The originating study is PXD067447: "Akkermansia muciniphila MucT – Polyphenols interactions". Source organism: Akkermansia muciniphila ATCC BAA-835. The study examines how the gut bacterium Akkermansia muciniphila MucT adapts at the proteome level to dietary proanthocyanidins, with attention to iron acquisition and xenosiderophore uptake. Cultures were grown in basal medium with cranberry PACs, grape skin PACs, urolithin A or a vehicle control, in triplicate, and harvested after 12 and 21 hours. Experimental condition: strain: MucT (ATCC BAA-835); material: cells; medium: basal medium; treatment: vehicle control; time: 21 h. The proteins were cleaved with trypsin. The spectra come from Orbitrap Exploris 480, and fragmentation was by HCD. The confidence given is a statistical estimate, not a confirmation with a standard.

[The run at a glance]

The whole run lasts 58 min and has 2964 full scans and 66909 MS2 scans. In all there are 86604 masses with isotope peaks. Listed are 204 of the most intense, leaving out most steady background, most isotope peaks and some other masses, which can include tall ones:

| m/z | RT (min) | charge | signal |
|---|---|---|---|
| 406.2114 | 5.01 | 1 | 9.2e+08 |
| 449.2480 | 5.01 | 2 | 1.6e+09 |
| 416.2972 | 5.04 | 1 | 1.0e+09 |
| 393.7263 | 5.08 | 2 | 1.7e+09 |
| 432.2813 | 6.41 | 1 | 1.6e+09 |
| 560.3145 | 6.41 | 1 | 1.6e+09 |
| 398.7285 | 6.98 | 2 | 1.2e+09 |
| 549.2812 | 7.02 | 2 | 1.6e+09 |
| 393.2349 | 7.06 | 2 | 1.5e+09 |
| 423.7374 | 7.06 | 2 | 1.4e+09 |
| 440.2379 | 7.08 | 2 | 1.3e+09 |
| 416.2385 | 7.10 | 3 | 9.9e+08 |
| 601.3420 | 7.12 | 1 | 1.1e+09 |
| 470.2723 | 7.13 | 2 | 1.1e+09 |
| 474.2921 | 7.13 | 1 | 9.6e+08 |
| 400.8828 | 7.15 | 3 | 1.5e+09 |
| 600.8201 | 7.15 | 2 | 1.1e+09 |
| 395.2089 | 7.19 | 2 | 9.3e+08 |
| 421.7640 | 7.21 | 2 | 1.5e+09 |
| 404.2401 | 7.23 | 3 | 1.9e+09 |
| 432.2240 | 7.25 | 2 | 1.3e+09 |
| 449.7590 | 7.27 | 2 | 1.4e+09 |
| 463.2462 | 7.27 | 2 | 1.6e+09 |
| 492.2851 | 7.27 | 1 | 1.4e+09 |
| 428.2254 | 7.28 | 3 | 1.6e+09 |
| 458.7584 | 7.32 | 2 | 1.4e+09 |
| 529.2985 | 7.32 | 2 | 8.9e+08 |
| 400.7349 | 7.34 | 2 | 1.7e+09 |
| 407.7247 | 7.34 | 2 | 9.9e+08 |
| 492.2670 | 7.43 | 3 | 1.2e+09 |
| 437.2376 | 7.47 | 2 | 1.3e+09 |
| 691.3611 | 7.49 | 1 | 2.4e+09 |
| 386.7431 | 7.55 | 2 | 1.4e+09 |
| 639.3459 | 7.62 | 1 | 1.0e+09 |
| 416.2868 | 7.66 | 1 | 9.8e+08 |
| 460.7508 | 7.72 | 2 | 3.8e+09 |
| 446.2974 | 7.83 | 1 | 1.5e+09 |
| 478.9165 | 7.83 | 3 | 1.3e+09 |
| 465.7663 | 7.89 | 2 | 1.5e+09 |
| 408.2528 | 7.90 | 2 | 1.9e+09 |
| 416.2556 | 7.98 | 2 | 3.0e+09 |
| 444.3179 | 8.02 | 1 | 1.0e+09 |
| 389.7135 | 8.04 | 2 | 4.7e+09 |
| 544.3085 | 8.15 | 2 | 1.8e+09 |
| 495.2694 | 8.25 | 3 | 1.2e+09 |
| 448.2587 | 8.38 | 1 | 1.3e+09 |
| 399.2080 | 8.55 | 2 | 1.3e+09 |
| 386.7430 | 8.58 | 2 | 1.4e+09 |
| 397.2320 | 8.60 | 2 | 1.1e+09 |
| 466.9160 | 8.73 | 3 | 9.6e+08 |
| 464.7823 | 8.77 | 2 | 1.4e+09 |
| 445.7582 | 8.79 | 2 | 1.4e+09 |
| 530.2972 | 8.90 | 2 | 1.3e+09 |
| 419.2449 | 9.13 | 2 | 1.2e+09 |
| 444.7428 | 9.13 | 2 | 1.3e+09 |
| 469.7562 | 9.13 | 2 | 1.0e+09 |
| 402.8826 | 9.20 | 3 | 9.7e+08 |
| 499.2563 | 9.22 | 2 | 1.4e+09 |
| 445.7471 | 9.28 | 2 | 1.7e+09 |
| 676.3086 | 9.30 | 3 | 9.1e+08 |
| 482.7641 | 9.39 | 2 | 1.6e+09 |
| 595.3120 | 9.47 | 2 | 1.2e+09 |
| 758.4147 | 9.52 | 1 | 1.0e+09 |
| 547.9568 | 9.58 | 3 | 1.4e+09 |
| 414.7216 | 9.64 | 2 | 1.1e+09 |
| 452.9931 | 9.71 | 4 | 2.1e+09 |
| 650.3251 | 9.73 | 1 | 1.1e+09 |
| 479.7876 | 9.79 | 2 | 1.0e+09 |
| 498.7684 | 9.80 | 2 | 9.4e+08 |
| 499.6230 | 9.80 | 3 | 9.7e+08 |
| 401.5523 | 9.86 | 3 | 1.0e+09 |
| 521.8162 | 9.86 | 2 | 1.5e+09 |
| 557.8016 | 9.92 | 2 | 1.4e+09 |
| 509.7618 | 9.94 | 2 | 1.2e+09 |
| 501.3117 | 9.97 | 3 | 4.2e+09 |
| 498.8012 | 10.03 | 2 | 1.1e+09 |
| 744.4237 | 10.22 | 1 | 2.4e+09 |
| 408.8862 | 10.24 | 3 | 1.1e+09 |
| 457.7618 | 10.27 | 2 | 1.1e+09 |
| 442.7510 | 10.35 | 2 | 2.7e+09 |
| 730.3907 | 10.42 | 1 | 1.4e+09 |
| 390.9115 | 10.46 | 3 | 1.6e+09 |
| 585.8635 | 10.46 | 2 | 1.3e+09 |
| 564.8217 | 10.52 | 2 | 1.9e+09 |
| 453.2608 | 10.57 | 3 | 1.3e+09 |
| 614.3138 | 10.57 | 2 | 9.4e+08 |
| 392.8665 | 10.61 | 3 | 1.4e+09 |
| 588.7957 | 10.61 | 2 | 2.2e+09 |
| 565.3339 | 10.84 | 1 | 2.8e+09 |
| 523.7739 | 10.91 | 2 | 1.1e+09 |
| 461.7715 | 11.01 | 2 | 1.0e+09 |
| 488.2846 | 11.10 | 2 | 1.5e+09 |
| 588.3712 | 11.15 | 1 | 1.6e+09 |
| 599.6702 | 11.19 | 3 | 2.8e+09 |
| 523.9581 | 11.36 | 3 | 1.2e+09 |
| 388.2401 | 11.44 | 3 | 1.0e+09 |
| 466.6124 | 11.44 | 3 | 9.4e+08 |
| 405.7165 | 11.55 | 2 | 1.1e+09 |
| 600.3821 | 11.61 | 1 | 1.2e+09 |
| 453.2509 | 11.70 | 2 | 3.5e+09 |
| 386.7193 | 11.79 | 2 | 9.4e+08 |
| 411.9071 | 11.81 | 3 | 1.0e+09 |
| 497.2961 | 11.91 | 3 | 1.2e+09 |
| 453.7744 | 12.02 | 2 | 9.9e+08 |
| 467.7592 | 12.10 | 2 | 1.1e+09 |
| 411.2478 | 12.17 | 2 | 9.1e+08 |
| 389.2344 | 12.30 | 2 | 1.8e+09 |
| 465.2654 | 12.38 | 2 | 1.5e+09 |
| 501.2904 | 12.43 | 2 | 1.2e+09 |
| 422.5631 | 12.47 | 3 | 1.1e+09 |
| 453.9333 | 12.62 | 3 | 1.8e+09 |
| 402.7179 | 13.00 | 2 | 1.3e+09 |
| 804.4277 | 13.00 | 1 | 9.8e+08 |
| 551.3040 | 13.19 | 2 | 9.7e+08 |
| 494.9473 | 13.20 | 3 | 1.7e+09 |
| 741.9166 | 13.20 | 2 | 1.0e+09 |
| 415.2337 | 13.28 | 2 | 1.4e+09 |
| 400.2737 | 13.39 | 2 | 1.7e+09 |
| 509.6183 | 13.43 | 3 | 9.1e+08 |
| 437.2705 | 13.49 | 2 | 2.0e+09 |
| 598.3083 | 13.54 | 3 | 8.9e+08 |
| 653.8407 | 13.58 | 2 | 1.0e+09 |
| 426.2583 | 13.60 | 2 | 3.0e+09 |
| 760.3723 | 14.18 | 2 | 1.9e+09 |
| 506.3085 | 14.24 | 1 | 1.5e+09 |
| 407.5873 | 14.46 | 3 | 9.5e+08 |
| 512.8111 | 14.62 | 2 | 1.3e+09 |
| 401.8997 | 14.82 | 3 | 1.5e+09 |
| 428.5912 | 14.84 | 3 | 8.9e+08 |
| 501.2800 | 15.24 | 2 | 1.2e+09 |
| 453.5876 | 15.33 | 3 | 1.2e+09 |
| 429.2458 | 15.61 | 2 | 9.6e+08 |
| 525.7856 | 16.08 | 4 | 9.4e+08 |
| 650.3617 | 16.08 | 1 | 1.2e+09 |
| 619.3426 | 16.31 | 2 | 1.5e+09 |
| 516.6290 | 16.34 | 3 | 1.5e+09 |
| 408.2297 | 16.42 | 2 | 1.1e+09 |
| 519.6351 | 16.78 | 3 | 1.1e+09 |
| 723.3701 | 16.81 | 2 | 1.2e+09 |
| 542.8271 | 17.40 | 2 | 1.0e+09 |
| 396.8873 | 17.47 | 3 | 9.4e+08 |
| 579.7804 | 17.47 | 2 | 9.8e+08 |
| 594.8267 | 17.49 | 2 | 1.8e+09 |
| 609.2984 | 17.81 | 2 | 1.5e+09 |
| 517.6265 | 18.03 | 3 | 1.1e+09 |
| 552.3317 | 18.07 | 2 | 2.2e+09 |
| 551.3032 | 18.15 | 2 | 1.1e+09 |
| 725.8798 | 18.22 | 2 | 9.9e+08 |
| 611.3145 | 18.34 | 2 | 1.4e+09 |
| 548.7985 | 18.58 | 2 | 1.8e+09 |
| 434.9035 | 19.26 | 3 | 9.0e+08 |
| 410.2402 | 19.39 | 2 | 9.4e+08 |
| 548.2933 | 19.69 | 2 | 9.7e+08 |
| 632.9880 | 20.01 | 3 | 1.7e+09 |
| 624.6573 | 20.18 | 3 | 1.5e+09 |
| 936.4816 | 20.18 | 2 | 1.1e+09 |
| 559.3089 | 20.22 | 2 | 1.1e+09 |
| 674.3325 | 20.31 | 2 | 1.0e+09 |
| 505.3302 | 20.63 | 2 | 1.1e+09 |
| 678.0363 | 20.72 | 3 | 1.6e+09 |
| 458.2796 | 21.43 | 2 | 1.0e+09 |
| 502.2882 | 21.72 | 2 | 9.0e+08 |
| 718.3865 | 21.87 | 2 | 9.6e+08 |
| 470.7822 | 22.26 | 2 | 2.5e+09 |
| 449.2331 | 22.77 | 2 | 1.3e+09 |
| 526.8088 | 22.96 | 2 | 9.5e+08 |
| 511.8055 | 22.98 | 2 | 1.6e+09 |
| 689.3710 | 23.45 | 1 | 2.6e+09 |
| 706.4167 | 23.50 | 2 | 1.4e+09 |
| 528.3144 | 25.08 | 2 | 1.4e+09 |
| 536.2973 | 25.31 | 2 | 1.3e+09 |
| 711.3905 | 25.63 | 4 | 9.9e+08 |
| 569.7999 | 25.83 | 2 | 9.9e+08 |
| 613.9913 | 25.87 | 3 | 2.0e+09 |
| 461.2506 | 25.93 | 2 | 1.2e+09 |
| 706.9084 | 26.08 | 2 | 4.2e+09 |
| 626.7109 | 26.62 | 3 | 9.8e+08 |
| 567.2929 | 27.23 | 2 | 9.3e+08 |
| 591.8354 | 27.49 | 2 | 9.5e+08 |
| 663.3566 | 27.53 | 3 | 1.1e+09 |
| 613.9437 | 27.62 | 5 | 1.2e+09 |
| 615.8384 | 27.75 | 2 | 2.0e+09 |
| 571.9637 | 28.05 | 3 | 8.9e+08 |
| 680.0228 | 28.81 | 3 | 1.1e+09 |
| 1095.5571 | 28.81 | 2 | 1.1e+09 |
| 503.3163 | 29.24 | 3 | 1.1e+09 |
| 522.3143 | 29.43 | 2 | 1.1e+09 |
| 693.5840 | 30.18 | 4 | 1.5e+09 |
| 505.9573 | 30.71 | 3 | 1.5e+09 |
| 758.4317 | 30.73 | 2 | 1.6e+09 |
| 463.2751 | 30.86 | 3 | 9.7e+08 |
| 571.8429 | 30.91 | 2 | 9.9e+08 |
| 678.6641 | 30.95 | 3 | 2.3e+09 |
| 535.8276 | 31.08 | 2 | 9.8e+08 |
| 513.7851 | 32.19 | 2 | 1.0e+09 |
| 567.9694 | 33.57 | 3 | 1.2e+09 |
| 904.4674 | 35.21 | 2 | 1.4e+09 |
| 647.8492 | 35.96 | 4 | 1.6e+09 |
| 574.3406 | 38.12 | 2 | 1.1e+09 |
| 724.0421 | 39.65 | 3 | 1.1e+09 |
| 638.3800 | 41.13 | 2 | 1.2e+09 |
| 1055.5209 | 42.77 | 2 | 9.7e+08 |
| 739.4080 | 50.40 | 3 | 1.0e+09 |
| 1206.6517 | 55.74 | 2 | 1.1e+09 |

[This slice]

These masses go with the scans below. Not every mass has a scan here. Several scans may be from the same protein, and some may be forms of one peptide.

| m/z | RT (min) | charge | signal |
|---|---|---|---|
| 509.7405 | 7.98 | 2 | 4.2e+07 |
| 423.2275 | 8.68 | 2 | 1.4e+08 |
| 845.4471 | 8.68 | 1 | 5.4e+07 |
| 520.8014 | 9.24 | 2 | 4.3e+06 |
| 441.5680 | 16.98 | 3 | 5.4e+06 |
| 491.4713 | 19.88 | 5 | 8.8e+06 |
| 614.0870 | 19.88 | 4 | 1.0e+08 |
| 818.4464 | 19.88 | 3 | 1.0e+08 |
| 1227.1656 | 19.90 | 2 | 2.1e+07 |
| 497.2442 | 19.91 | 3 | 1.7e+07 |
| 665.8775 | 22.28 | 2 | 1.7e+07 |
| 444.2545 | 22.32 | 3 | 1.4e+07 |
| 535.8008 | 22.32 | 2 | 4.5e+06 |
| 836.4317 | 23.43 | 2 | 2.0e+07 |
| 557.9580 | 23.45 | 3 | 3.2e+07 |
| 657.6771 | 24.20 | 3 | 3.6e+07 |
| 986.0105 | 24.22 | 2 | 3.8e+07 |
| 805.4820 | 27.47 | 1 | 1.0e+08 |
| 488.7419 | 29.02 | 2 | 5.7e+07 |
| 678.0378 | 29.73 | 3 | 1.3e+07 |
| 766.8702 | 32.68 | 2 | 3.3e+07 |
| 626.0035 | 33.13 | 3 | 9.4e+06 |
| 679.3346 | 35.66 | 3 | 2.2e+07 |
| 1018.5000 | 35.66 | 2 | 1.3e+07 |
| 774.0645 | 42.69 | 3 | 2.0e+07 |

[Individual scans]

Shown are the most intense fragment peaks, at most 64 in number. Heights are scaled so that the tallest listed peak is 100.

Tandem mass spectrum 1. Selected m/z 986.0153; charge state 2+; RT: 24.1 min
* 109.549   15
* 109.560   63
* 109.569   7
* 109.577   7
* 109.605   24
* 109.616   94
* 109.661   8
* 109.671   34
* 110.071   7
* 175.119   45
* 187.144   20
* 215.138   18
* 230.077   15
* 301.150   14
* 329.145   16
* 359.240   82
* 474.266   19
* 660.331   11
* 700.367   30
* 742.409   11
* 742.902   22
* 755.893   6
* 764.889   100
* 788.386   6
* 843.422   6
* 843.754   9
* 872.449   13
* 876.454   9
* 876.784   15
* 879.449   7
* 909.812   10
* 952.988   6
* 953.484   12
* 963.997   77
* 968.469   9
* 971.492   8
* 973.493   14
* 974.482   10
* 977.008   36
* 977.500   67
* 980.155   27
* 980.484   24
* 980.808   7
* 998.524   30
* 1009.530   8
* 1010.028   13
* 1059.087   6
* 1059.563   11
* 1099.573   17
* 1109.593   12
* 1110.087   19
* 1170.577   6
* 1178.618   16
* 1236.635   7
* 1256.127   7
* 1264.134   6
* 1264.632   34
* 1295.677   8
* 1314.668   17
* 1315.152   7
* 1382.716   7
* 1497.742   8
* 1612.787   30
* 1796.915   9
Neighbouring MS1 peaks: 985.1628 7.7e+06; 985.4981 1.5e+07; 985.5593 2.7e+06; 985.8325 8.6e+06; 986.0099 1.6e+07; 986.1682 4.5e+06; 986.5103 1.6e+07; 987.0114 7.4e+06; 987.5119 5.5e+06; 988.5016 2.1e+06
Hits:
1) TIIDESGRTPLQGEDAIR: 99%
From: 4-alpha-glucanotransferase (Amuc_1621, B2ULZ7)
Peaks accounted for:
m/z 764.889: y14++
m/z 359.240: y3
m/z 977.500: parent-NH3++
m/z 175.119: y1
m/z 977.008: parent-H2O++
m/z 1612.787: b15
m/z 700.367: y13++
m/z 998.524: y9
m/z 187.144: a2
m/z 474.266: y4
m/z 215.138: b2
m/z 1099.573: y10
m/z 973.493: b9
m/z 872.449: b8
m/z 660.331: y6
m/z 1796.915: b17
m/z 1497.742: b14
m/z 1295.677: y12-NH3
m/z 788.386: y7

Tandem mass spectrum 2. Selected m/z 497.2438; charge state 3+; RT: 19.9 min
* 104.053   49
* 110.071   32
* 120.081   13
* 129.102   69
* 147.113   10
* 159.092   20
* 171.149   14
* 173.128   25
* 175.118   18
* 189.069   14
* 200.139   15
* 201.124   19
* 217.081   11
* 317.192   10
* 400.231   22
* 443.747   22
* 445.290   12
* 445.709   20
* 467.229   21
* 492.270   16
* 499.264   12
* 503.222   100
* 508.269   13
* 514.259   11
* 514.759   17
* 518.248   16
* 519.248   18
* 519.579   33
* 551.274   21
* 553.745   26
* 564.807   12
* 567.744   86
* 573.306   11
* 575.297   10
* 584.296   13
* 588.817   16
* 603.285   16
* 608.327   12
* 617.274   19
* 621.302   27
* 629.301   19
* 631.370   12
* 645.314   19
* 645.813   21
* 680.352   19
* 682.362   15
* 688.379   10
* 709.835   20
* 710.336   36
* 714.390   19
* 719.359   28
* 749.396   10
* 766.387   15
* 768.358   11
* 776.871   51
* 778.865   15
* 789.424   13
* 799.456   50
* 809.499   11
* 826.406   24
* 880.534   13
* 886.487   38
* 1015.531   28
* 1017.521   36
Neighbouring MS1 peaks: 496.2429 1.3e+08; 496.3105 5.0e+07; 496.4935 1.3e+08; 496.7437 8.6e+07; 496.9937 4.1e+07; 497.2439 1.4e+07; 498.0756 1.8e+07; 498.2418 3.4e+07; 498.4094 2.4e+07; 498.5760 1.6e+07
Hits: no confident match

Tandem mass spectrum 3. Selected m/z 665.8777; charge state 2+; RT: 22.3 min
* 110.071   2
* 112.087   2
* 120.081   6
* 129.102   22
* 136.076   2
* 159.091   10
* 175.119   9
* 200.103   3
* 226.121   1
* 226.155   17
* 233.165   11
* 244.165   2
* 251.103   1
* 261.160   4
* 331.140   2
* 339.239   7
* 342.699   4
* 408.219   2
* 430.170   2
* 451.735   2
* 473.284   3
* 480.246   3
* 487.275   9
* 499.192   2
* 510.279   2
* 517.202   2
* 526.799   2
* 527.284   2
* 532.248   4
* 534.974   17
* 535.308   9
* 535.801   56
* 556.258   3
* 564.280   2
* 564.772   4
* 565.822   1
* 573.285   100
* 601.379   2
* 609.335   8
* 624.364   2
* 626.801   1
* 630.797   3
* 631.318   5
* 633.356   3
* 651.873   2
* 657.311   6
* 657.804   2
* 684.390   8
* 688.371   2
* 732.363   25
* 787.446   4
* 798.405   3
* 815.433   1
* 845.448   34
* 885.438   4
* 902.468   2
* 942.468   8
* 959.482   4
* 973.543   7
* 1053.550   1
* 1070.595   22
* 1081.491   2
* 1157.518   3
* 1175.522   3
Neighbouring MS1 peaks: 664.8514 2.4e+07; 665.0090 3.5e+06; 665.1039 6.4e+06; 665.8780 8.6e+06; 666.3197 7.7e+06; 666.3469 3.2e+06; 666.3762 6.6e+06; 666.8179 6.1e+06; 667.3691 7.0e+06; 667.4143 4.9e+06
Hits:
1) LFPKITVNNER: 99%
From: 4-alpha-glucanotransferase (Amuc_1621, B2ULZ7)
Peaks accounted for:
m/z 535.801: y9++
m/z 845.448: y7
m/z 732.363: y6
m/z 1070.595: y9
m/z 226.155: internal PK
m/z 233.165: a2
m/z 175.119: y1
m/z 487.275: y8++
m/z 609.335: y10++
m/z 973.543: y8
m/z 339.239: internal PKI
m/z 120.081: F immonium
m/z 631.318: y5
m/z 532.248: y4
m/z 261.160: b2
m/z 527.284: y9-NH3++
m/z 526.799: y9-H2O++
m/z 112.087: R-NH3 immonium
Probably co-isolated: DYDPRSYLAKGEKGVAAR (3+), giving y5 473.284, y6 601.379, y8 787.446, b9 1081.491

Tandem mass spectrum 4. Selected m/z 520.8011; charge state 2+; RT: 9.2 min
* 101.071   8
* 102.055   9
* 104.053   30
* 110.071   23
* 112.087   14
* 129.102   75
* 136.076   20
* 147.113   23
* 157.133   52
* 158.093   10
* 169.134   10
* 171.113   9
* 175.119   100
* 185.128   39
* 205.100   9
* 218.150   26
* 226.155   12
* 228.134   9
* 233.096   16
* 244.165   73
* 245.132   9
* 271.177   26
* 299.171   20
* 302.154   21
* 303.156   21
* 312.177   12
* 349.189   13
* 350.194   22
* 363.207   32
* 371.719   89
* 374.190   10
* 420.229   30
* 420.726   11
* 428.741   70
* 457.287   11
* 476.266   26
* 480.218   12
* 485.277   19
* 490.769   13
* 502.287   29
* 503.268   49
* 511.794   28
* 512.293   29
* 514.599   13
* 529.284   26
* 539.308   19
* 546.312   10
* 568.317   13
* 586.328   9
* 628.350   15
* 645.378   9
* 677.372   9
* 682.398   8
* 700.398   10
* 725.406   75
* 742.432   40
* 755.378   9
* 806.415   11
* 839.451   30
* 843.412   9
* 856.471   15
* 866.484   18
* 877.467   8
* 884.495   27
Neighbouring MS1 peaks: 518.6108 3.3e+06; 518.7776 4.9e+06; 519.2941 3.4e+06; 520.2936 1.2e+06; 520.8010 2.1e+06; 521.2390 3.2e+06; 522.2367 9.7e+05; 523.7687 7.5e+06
Hits:
1) ALNPVSQRR: 99%
From: Aminopeptidase (Amuc_1280, B2URM0)
Peaks accounted for:
m/z 175.119: y1
m/z 371.719: y6++
m/z 725.406: y6-NH3
m/z 428.741: y7++
m/z 157.133: a2
m/z 742.432: y6
m/z 185.128: b2
m/z 363.207: y6-NH3++
m/z 839.451: y7-NH3
m/z 420.229: y7-NH3++
m/z 512.293: parent-NH3++
m/z 511.794: parent-H2O++
m/z 529.284: y4-NH3
m/z 271.177: a3
m/z 299.171: b3
m/z 866.484: b8
m/z 628.350: y5-NH3
m/z 856.471: y7
m/z 112.087: R-NH3 immonium
m/z 568.317: internal PVSQR
m/z 546.312: y4
m/z 158.093: y1-NH3
m/z 645.378: y5
m/z 228.134: internal LN
m/z 101.071: Q immonium

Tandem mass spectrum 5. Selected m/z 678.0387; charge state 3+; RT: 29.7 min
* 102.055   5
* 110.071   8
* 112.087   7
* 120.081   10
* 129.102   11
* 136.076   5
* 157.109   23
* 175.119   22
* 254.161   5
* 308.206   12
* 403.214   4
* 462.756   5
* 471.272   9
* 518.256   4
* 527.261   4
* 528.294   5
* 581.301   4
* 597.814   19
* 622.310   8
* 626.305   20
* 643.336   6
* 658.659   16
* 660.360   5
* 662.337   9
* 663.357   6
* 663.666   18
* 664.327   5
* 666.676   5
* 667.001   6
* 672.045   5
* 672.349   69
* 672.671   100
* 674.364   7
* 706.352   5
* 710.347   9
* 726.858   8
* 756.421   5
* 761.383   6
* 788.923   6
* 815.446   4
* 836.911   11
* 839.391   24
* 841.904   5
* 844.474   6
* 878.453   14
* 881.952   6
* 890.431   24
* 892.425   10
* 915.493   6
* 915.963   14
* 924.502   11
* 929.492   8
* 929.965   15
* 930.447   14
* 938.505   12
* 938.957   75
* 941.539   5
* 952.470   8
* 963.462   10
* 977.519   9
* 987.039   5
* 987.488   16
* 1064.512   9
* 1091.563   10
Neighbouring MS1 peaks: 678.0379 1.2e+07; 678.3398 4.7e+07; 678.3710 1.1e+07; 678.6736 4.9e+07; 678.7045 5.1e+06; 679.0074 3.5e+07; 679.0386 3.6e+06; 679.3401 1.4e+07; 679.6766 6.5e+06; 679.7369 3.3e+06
Hits:
1) RLGEFAFGVNPAITRPMR: 99%
From: Aminopeptidase (Amuc_1280, B2URM0)
Peaks accounted for:
m/z 157.109: y1-H2O
m/z 175.119: y1
m/z 878.453: b8
m/z 938.505: y17++
m/z 924.502: y8-NH3
m/z 120.081: F immonium
m/z 1091.563: b10
m/z 471.272: y8++
m/z 977.519: b9
m/z 929.492: b17++
m/z 112.087: R-NH3 immonium
m/z 674.364: b6
m/z 788.923: y14++
m/z 643.336: y5-NH3
m/z 844.474: y7
m/z 881.952: y16++
m/z 941.539: y8
m/z 102.055: E immonium
m/z 462.756: y8-NH3++
m/z 756.421: y6-NH3
m/z 528.294: y9++
m/z 660.360: y5
m/z 403.214: y3
m/z 815.446: b15++
Probably co-isolated: RPPTEEELTAMRFNWR (3+), giving b2 254.161, b5 581.301, y4 622.310, b6 710.347, b7 839.391, b8 952.470

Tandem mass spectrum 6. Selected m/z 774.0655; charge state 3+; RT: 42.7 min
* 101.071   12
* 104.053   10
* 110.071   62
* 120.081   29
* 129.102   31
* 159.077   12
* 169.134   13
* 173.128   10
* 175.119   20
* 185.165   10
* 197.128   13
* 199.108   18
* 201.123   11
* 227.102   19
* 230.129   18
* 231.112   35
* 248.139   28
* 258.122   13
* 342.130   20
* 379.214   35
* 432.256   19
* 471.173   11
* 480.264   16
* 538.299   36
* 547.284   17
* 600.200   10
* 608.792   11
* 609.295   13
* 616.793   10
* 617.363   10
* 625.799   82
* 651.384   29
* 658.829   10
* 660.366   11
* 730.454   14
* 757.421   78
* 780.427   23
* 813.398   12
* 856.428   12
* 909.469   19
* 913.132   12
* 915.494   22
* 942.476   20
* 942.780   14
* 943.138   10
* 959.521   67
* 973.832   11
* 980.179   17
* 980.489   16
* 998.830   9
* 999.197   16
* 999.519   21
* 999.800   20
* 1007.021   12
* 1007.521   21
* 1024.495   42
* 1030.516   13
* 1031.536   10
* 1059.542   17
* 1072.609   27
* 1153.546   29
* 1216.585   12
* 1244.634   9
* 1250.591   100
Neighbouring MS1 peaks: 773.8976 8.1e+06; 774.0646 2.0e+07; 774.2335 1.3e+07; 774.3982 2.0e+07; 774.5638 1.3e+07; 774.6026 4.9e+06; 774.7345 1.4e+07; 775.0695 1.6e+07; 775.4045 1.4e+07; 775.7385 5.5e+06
Hits: unknown

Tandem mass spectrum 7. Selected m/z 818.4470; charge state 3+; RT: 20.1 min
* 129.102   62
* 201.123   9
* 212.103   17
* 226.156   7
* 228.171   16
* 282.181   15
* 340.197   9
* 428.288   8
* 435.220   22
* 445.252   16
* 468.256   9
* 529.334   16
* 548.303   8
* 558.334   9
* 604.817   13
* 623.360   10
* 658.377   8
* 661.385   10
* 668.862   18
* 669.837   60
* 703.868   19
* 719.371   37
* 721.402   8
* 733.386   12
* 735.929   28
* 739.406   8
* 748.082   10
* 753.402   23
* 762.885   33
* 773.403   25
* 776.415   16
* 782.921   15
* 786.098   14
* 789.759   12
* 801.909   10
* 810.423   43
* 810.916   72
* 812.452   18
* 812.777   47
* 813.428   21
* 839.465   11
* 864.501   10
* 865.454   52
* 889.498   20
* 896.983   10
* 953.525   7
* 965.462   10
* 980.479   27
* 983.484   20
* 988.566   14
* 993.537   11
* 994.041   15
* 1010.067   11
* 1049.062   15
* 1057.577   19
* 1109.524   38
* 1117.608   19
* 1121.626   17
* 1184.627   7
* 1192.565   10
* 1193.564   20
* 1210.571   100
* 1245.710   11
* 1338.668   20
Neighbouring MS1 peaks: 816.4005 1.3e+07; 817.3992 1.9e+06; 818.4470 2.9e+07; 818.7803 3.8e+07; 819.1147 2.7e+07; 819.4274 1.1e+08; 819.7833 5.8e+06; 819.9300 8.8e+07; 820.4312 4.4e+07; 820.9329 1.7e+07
Hits:
1) SKGQFYTPAEVSRLIAAVIGMSK: 90%
From: site-specific DNA-methyltransferase (adenine-specific) (CXU22_08110, A0A2N8HDI1)
Peaks accounted for:
m/z 129.102: y1-H2O
m/z 812.777: parent-NH3+++
m/z 1109.524: b10
m/z 980.479: b9
m/z 812.452: parent-H2O+++
m/z 782.921: b14++
m/z 839.465: b15++
m/z 623.360: y12++
m/z 953.525: y18++
Probably co-isolated: ISVKTEDGSYLGRVN (2+), giving b2 201.123, b4 428.288, y4 445.252, b5 529.334, y5 558.334, b6 658.377, y6 721.402, b7 773.403, y8 865.454, y11 1210.571, y12 1338.668

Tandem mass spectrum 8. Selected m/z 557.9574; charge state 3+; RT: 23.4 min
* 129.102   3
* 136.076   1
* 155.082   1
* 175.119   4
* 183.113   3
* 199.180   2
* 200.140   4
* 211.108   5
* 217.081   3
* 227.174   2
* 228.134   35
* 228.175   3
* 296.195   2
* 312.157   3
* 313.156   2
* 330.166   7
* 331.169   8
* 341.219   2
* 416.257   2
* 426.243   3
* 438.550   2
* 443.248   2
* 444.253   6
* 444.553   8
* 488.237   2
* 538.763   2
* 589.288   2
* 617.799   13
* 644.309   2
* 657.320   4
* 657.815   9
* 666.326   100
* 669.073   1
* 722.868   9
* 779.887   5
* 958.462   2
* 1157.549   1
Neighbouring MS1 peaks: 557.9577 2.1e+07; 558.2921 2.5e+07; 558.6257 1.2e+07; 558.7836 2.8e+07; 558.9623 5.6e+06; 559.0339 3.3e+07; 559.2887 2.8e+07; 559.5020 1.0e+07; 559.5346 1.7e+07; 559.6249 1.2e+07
Hits:
1) LNIPGTTGGTNWRER: 99%
From: 4-alpha-glucanotransferase (Amuc_1621, B2ULZ7)
Peaks accounted for:
m/z 666.326: y12++
m/z 228.134: b2
m/z 617.799: y11++
m/z 657.815: y12-NH3++
m/z 722.868: y13++
m/z 444.553: y12+++
m/z 779.887: y14++
m/z 211.108: b2-NH3
m/z 200.140: a2
m/z 657.320: y12-H2O++
m/z 175.119: y1
m/z 589.288: y10++
m/z 341.219: b3
m/z 538.763: y9++
m/z 488.237: y8++
m/z 155.082: internal PG

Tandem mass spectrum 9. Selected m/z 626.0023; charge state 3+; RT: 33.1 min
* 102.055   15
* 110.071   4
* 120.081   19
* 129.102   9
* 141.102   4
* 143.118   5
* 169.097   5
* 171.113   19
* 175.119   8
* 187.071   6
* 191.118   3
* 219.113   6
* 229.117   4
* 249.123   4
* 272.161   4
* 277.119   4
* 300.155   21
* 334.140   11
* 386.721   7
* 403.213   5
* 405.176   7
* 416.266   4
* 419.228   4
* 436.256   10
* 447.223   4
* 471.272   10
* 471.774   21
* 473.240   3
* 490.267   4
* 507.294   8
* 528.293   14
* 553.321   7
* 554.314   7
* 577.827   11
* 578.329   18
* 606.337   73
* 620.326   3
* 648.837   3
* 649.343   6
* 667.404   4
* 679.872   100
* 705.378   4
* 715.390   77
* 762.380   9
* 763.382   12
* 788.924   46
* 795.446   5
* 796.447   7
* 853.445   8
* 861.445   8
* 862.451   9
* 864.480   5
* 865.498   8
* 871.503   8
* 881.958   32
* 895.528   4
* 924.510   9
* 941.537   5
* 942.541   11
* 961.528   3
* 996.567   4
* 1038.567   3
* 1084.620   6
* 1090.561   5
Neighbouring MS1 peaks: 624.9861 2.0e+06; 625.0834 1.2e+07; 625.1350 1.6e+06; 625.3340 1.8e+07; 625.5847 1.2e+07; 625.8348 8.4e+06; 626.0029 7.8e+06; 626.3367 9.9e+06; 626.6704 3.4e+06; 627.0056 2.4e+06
Relative to scan 5, this peptide measures about 156.11 Da lighter. Recurring here: scan 5's y1, y3, y8, y8++, y9++, y14++ and y16++.
Hits:
1) LGEFAFGVNPAITRPMR: 99%
From: Aminopeptidase (Amuc_1280, B2URM0)
Peaks accounted for:
m/z 679.872: y12++
m/z 715.390: y13++
m/z 606.337: y11++
m/z 788.924: y14++
m/z 881.958: y16++
m/z 300.155: b3
m/z 120.081: F immonium
m/z 171.113: b2
m/z 102.055: E immonium
m/z 528.293: y9++
m/z 334.140: internal GEF
m/z 577.827: y10++
m/z 471.272: y8++
m/z 924.510: y8-NH3
m/z 175.119: y1
m/z 853.445: y15++
m/z 405.176: internal GEFA
m/z 219.113: internal FA
m/z 187.071: internal GE
m/z 403.213: y3
m/z 941.537: y8
m/z 169.097: internal PA
m/z 143.118: a2
m/z 141.102: internal PA-CO
m/z 419.228: a4
m/z 249.123: internal EF-CO
m/z 447.223: b4
m/z 277.119: internal EF
m/z 272.161: a3
m/z 191.118: internal FA-CO
m/z 620.326: parent-NH3+++
Probably co-isolated: RLFESEVVEIGDQTVEIHGIAR (4+), giving y5 553.321, b6 762.380, y7 795.446, b7 861.445

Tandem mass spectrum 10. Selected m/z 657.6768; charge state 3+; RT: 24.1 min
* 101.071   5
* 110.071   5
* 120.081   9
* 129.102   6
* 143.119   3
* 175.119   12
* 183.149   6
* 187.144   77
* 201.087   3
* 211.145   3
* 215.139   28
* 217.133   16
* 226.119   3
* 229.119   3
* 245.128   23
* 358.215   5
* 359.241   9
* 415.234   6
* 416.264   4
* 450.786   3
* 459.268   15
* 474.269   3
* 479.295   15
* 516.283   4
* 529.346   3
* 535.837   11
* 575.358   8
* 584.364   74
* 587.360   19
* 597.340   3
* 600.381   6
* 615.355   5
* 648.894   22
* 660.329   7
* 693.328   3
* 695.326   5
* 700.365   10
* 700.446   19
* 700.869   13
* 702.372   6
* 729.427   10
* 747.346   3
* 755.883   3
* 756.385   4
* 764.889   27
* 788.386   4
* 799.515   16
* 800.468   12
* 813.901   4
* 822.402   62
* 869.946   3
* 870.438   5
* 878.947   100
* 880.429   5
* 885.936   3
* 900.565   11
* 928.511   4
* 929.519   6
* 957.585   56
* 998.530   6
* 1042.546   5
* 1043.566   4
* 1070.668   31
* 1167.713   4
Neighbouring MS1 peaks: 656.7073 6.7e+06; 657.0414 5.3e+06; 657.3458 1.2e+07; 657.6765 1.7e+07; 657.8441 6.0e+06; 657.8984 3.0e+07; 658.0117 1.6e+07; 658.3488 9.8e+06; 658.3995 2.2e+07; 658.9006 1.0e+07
The same neutral mass as scan 1, at another charge and at about the same time. Shared peaks include scan 1's y1, y3, y4, y6, y7, y9, y13++ and y14++.
Hits:
1) TIIDESGRTPLQGEDAIR: 99%
From: 4-alpha-glucanotransferase (Amuc_1621, B2ULZ7)
Peaks accounted for:
m/z 878.947: y16++
m/z 187.144: a2
m/z 822.402: y15++
m/z 215.139: b2
m/z 764.889: y14++
m/z 700.869: y13++ iso1
m/z 175.119: y1
m/z 700.365: y13++
m/z 359.241: y3
m/z 660.329: y6
m/z 183.149: internal PL-CO
m/z 998.530: y9
m/z 870.438: y16-NH3++
m/z 101.071: Q immonium
m/z 788.386: y7
m/z 756.385: y14-NH3++
m/z 813.901: y15-NH3++
m/z 229.119: internal ID
m/z 869.946: y16-H2O++
m/z 211.145: internal PL
m/z 755.883: y14-H2O++
m/z 474.269: y4
Probably co-isolated: FPIGTVIKGQVR (2+), giving b2 245.128, b3 358.215, b4 415.234, y4 459.268, b5 516.283, y5 587.360, y6 700.446, y7 799.515, y8 900.565, y9 957.585, y10 1070.668, y11 1167.713

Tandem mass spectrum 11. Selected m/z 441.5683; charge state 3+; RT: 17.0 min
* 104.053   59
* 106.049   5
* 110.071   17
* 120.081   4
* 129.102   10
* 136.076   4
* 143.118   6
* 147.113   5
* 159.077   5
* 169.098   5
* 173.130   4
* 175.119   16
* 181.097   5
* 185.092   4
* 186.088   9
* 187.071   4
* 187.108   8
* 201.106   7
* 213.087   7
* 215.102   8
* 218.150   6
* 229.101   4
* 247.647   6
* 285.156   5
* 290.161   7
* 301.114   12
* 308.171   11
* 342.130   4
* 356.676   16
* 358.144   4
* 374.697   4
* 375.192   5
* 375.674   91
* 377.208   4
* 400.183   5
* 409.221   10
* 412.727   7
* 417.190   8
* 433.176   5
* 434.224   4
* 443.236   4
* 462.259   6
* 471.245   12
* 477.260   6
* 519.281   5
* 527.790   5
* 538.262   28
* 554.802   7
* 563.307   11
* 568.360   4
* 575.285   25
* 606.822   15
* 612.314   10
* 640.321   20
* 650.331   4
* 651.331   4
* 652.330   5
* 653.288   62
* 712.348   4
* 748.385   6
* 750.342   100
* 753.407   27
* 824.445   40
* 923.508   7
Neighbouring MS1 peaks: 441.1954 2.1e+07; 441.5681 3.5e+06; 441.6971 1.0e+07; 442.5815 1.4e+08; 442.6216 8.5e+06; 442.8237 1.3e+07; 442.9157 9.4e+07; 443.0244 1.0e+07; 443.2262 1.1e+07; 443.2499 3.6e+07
Hits: no confident match

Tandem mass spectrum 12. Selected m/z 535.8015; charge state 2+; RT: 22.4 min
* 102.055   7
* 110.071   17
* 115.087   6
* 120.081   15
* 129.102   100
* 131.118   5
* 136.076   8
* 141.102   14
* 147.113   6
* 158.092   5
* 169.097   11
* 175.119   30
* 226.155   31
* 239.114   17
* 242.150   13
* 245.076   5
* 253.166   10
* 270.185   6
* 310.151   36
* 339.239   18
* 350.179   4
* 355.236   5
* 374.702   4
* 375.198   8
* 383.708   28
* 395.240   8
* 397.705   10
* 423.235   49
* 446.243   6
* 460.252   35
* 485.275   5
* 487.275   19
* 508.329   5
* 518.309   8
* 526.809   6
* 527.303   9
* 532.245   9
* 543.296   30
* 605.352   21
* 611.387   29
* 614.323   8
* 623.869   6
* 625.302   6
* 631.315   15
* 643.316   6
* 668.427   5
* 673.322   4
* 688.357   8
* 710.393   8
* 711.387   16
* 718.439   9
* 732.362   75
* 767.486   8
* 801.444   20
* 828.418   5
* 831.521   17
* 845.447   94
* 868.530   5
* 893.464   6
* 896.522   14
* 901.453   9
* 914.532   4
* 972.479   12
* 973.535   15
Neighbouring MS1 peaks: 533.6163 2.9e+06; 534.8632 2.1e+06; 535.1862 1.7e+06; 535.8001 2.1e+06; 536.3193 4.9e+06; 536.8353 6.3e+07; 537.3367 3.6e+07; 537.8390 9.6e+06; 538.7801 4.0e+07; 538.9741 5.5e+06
Against scan 3, this peptide measures about 260.15 Da lighter. Recurring here: that scan's y1, y4, y5, y6, y7, y8 and y8++.
Hits:
1) PKITVNNER: 99%
From: 4-alpha-glucanotransferase (Amuc_1621, B2ULZ7)
Peaks accounted for:
m/z 845.447: y7
m/z 732.362: y6
m/z 226.155: b2
m/z 175.119: y1
m/z 487.275: y8++
m/z 339.239: b3
m/z 631.315: y5
m/z 973.535: y8
m/z 532.245: y4
m/z 102.055: E immonium
m/z 270.185: b5++
m/z 158.092: y1-NH3
m/z 828.418: y7-NH3

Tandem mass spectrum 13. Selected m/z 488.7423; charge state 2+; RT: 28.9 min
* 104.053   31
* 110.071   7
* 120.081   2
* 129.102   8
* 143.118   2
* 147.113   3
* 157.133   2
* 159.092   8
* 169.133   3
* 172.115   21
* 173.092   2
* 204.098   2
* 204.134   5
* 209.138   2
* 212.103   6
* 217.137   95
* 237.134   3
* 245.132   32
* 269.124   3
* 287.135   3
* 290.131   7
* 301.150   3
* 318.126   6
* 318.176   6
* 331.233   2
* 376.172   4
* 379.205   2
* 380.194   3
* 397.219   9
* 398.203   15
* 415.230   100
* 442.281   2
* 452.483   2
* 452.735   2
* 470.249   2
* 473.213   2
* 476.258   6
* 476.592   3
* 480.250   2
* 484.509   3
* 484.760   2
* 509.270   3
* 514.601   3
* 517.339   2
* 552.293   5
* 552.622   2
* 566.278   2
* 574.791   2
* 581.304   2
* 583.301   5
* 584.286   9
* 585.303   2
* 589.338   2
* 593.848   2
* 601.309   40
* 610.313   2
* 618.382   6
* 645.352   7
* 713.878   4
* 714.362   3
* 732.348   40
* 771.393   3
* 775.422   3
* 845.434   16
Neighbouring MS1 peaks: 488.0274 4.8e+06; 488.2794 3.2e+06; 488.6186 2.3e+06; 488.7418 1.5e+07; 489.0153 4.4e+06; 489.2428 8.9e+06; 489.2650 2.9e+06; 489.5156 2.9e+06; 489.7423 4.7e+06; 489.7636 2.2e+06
Hits:
1) MLMWPNGK: 99%
From: 4-alpha-glucanotransferase (Amuc_1621, B2ULZ7)
Peaks accounted for:
m/z 415.230: y4
m/z 217.137: a2
m/z 732.348: y6
m/z 601.309: y5
m/z 245.132: b2
m/z 104.053: M immonium
m/z 845.434: y7
m/z 398.203: y4-NH3
m/z 397.219: y4-H2O
m/z 584.286: y5-NH3
m/z 129.102: y1-H2O
m/z 159.092: W immonium
m/z 290.131: internal MW-CO
m/z 318.176: y3
m/z 318.126: internal MW
m/z 212.103: internal PN
m/z 204.134: y2
m/z 376.172: b3
m/z 147.113: y1
m/z 269.124: internal PNG
m/z 301.150: y3-NH3

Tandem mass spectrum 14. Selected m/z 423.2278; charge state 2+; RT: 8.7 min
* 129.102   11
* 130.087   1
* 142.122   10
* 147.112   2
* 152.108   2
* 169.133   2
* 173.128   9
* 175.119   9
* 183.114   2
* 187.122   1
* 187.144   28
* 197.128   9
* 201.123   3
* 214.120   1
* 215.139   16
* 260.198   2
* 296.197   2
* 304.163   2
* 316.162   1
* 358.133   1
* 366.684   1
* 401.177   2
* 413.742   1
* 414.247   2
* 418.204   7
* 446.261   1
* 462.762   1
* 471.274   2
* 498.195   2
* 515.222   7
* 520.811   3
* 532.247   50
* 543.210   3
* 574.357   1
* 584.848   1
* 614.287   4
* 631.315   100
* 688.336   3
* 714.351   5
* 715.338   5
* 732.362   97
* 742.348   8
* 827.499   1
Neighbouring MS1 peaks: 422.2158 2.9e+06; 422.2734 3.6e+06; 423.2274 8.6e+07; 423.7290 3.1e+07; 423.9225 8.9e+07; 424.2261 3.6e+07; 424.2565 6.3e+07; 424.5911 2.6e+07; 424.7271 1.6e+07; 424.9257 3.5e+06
Relative to scan 12, this peptide measures about 225.15 Da lighter. Recurring here: scan 12's y1, y4, y5 and y6.
Hits:
1) ITVNNER: 99%
From: 4-alpha-glucanotransferase (Amuc_1621, B2ULZ7)
Peaks accounted for:
m/z 631.315: y5
m/z 732.362: y6
m/z 532.247: y4
m/z 187.144: a2
m/z 215.139: b2
m/z 175.119: y1
m/z 173.128: internal TV-CO
m/z 197.128: b2-H2O
m/z 418.204: y3
m/z 515.222: y4-NH3
m/z 715.338: y6-NH3
m/z 714.351: y6-H2O
m/z 614.287: y5-NH3
m/z 201.123: internal TV
m/z 401.177: y3-NH3
m/z 183.114: internal TV-H2O
m/z 304.163: y2
m/z 296.197: b3-H2O
m/z 214.120: internal VN
m/z 316.162: y5++
m/z 366.684: y6++
m/z 358.133: internal NNE

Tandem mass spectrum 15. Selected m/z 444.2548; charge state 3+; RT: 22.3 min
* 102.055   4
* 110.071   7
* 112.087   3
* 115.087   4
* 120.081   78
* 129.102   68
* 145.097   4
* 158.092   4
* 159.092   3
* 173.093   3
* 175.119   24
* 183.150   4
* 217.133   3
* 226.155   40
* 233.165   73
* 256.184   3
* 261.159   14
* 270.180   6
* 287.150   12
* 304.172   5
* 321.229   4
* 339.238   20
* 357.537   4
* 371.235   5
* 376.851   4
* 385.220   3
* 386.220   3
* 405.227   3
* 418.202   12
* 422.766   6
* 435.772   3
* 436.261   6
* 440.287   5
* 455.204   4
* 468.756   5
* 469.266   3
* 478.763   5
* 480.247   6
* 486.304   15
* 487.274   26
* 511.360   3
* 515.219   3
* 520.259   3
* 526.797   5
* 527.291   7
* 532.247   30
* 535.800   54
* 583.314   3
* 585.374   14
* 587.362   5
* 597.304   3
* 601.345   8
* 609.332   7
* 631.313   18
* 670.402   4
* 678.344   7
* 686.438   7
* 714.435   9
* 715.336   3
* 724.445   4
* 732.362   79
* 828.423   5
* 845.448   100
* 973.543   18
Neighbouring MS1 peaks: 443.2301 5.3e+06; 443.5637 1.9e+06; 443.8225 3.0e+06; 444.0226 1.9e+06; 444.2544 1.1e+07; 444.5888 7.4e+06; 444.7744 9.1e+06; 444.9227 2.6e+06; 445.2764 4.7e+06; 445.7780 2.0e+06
The same neutral mass as scan 3, in a different charge state and at about the same time. The peaks in common include scan 3's y4, y5, y6, y7, y8, y8++, y9++ and y10++.
Hits:
1) LFPKITVNNER: 99%
From: 4-alpha-glucanotransferase (Amuc_1621, B2ULZ7)
Peaks accounted for:
m/z 845.448: y7
m/z 732.362: y6
m/z 120.081: F immonium
m/z 233.165: a2
m/z 535.800: y9++
m/z 226.155: internal PK
m/z 532.247: y4
m/z 487.274: y8++
m/z 175.119: y1
m/z 339.238: internal PKI
m/z 631.313: y5
m/z 973.543: y8
m/z 486.304: b4
m/z 261.159: b2
m/z 418.202: y3
m/z 527.291: y9-NH3++
m/z 609.332: y10++
m/z 828.423: y7-NH3
m/z 526.797: y9-H2O++
m/z 440.287: internal PKIT
m/z 478.763: y8-NH3++
m/z 357.537: y9+++
m/z 158.092: y1-NH3
m/z 102.055: E immonium
m/z 515.219: y4-NH3
m/z 112.087: R-NH3 immonium
m/z 715.336: y6-NH3

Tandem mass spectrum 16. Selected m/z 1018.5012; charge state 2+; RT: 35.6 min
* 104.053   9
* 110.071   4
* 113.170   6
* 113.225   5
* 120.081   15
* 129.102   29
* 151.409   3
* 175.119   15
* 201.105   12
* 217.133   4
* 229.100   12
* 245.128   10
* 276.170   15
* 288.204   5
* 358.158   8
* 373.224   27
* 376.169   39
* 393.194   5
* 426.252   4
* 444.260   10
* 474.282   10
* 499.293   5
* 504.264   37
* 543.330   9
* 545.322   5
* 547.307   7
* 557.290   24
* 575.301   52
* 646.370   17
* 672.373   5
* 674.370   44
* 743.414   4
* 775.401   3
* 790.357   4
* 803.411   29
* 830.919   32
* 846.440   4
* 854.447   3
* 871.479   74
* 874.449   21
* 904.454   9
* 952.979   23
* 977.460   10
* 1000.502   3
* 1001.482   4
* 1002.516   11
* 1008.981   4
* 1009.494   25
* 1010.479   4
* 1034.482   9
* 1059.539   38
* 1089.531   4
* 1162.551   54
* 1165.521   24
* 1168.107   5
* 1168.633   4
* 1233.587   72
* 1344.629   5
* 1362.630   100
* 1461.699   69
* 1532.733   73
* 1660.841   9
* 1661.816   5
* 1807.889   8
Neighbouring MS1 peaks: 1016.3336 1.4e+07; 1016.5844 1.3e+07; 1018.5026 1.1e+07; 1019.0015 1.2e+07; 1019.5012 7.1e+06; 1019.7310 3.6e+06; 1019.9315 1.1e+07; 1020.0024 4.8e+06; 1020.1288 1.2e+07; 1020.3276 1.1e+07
Hits:
1) MPFKAVEACGMPQTAWLR: 99%
From: 4-alpha-glucanotransferase (Amuc_1621, B2ULZ7)
Peaks accounted for:
m/z 1362.630: y12
m/z 871.479: y7
m/z 1532.733: y14
m/z 1233.587: y11
m/z 1461.699: y13
m/z 1162.551: y10
m/z 575.301: b5
m/z 674.370: b6
m/z 376.169: b3
m/z 1059.539: y9
m/z 504.264: b4
m/z 830.919: y15++
m/z 803.411: b7
m/z 373.224: internal PFK
m/z 1009.494: parent-H2O++
m/z 557.290: b5-H2O
m/z 1165.521: b11
m/z 952.979: y17++
m/z 874.449: b8
m/z 646.370: y5
m/z 120.081: F immonium
m/z 276.170: internal FK
m/z 175.119: y1
m/z 201.105: a2
m/z 229.100: b2
m/z 1002.516: y8
m/z 977.460: b9
m/z 245.128: internal PF
m/z 444.260: internal PFKA
m/z 474.282: y3
m/z 1034.482: b10
m/z 1660.841: y15
m/z 543.330: internal PFKAV
m/z 904.454: y16++
m/z 104.053: M immonium
m/z 358.158: b3-H2O
m/z 1807.889: y16
m/z 547.307: a5
m/z 672.373: internal PFKAVE
m/z 545.322: y4
m/z 288.204: y2
m/z 1344.629: y12-H2O
m/z 217.133: internal PF-CO
m/z 854.447: y7-NH3

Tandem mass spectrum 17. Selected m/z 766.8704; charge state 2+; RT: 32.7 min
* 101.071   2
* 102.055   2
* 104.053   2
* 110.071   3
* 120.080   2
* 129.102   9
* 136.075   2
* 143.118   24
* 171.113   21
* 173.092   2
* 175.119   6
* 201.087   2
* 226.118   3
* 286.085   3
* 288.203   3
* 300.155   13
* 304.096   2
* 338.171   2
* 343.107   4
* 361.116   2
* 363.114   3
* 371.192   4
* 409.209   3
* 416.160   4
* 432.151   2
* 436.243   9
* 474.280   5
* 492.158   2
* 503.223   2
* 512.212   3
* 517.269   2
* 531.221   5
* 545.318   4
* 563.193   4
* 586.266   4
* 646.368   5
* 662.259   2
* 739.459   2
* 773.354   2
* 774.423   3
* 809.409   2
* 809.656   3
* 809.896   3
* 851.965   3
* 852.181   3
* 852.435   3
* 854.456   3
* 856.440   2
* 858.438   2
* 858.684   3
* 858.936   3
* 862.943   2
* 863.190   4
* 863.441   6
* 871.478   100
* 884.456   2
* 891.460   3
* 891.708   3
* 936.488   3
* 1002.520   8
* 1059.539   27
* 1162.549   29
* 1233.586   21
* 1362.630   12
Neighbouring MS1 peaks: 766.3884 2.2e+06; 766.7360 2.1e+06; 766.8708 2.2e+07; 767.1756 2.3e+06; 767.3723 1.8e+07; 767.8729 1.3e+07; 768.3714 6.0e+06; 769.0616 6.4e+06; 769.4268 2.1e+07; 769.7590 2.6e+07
Compared with scan 16, the neutral mass is about 503.26 Da lighter. Shared peaks include that scan's y4, y5, y7, y8, y9, y10, y11 and y12. Moved by the same mass: that scan's b6 to 171.113 (b2 here), b7 to 300.155 (b3 here), b8 to 371.192 (b4 here), b10 to 531.221 (b6 here), b11 to 662.259 (b7 here).
Hits:
1) AVEACGMPQTAWLR: 99%
From: 4-alpha-glucanotransferase (Amuc_1621, B2ULZ7)
Peaks accounted for:
m/z 871.478: y7
m/z 1162.549: y10
m/z 1059.539: y9
m/z 143.118: a2
m/z 1233.586: y11
m/z 171.113: b2
m/z 300.155: b3
m/z 1362.630: y12
m/z 436.243: y7++
m/z 1002.520: y8
m/z 175.119: y1
m/z 531.221: b6
m/z 646.368: y5
m/z 474.280: y3
m/z 371.192: b4
m/z 545.318: y4
m/z 288.203: y2
m/z 854.456: y7-NH3
m/z 226.118: internal PQ
m/z 774.423: y6
m/z 363.114: internal ACGM
m/z 286.085: internal EAC-H2O
m/z 102.055: E immonium
m/z 662.259: b7
m/z 304.096: internal EAC
m/z 201.087: internal EA
m/z 101.071: Q immonium
m/z 104.053: M immonium
m/z 361.116: internal EACG
m/z 173.092: internal TA

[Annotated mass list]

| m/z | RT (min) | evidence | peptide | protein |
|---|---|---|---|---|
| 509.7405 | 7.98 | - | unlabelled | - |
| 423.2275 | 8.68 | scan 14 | ITVNNER | 4-alpha-glucanotransferase (B2ULZ7) |
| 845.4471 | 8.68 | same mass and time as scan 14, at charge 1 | ITVNNER | 4-alpha-glucanotransferase (B2ULZ7) |
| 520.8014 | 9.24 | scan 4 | ALNPVSQRR | Aminopeptidase (B2URM0) |
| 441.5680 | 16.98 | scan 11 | unlabelled | - |
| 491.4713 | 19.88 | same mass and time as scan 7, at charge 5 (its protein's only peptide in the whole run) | SKGQFYTPAEVSRLIAAVIGMSK | site-specific DNA-methyltransferase (adenine-specific) (A0A2N8HDI1) (rests on one peptide) |
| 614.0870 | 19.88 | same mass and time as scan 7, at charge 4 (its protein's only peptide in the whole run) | SKGQFYTPAEVSRLIAAVIGMSK | site-specific DNA-methyltransferase (adenine-specific) (A0A2N8HDI1) (rests on one peptide) |
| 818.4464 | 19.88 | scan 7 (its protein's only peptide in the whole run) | SKGQFYTPAEVSRLIAAVIGMSK | site-specific DNA-methyltransferase (adenine-specific) (A0A2N8HDI1) (rests on one peptide) |
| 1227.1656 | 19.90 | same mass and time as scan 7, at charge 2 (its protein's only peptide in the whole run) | SKGQFYTPAEVSRLIAAVIGMSK | site-specific DNA-methyltransferase (adenine-specific) (A0A2N8HDI1) (rests on one peptide) |
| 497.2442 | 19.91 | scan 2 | unlabelled | - |
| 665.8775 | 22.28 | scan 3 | LFPKITVNNER | 4-alpha-glucanotransferase (B2ULZ7) |
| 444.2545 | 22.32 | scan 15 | LFPKITVNNER | 4-alpha-glucanotransferase (B2ULZ7) |
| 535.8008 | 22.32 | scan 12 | PKITVNNER | 4-alpha-glucanotransferase (B2ULZ7) |
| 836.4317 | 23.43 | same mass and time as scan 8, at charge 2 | LNIPGTTGGTNWRER | 4-alpha-glucanotransferase (B2ULZ7) |
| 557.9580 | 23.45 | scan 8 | LNIPGTTGGTNWRER | 4-alpha-glucanotransferase (B2ULZ7) |
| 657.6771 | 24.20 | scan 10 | TIIDESGRTPLQGEDAIR | 4-alpha-glucanotransferase (B2ULZ7) |
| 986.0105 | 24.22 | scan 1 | TIIDESGRTPLQGEDAIR | 4-alpha-glucanotransferase (B2ULZ7) |
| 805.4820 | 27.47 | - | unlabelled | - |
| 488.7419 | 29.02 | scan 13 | MLMWPNGK | 4-alpha-glucanotransferase (B2ULZ7) |
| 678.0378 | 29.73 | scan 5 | RLGEFAFGVNPAITRPMR | Aminopeptidase (B2URM0) |
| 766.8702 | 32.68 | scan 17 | AVEACGMPQTAWLR | 4-alpha-glucanotransferase (B2ULZ7) |
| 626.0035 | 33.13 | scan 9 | LGEFAFGVNPAITRPMR | Aminopeptidase (B2URM0) |
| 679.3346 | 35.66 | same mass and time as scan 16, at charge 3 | MPFKAVEACGMPQTAWLR | 4-alpha-glucanotransferase (B2ULZ7) |
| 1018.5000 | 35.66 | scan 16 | MPFKAVEACGMPQTAWLR | 4-alpha-glucanotransferase (B2ULZ7) |
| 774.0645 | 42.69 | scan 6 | unlabelled | - |

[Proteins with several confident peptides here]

- Scans 1, 3, 8, 10, 12, 13, 14, 15, 16 and 17: 8 peptides of 4-alpha-glucanotransferase (Amuc_1621, B2ULZ7). These scans cover residues 540-590, 599-609 and 614-621 of its 623 residues.
- Scans 4, 5 and 9: 3 peptides of Aminopeptidase (Amuc_1280, B2URM0). These scans cover residues 117-125 and 278-295 of its 369 residues.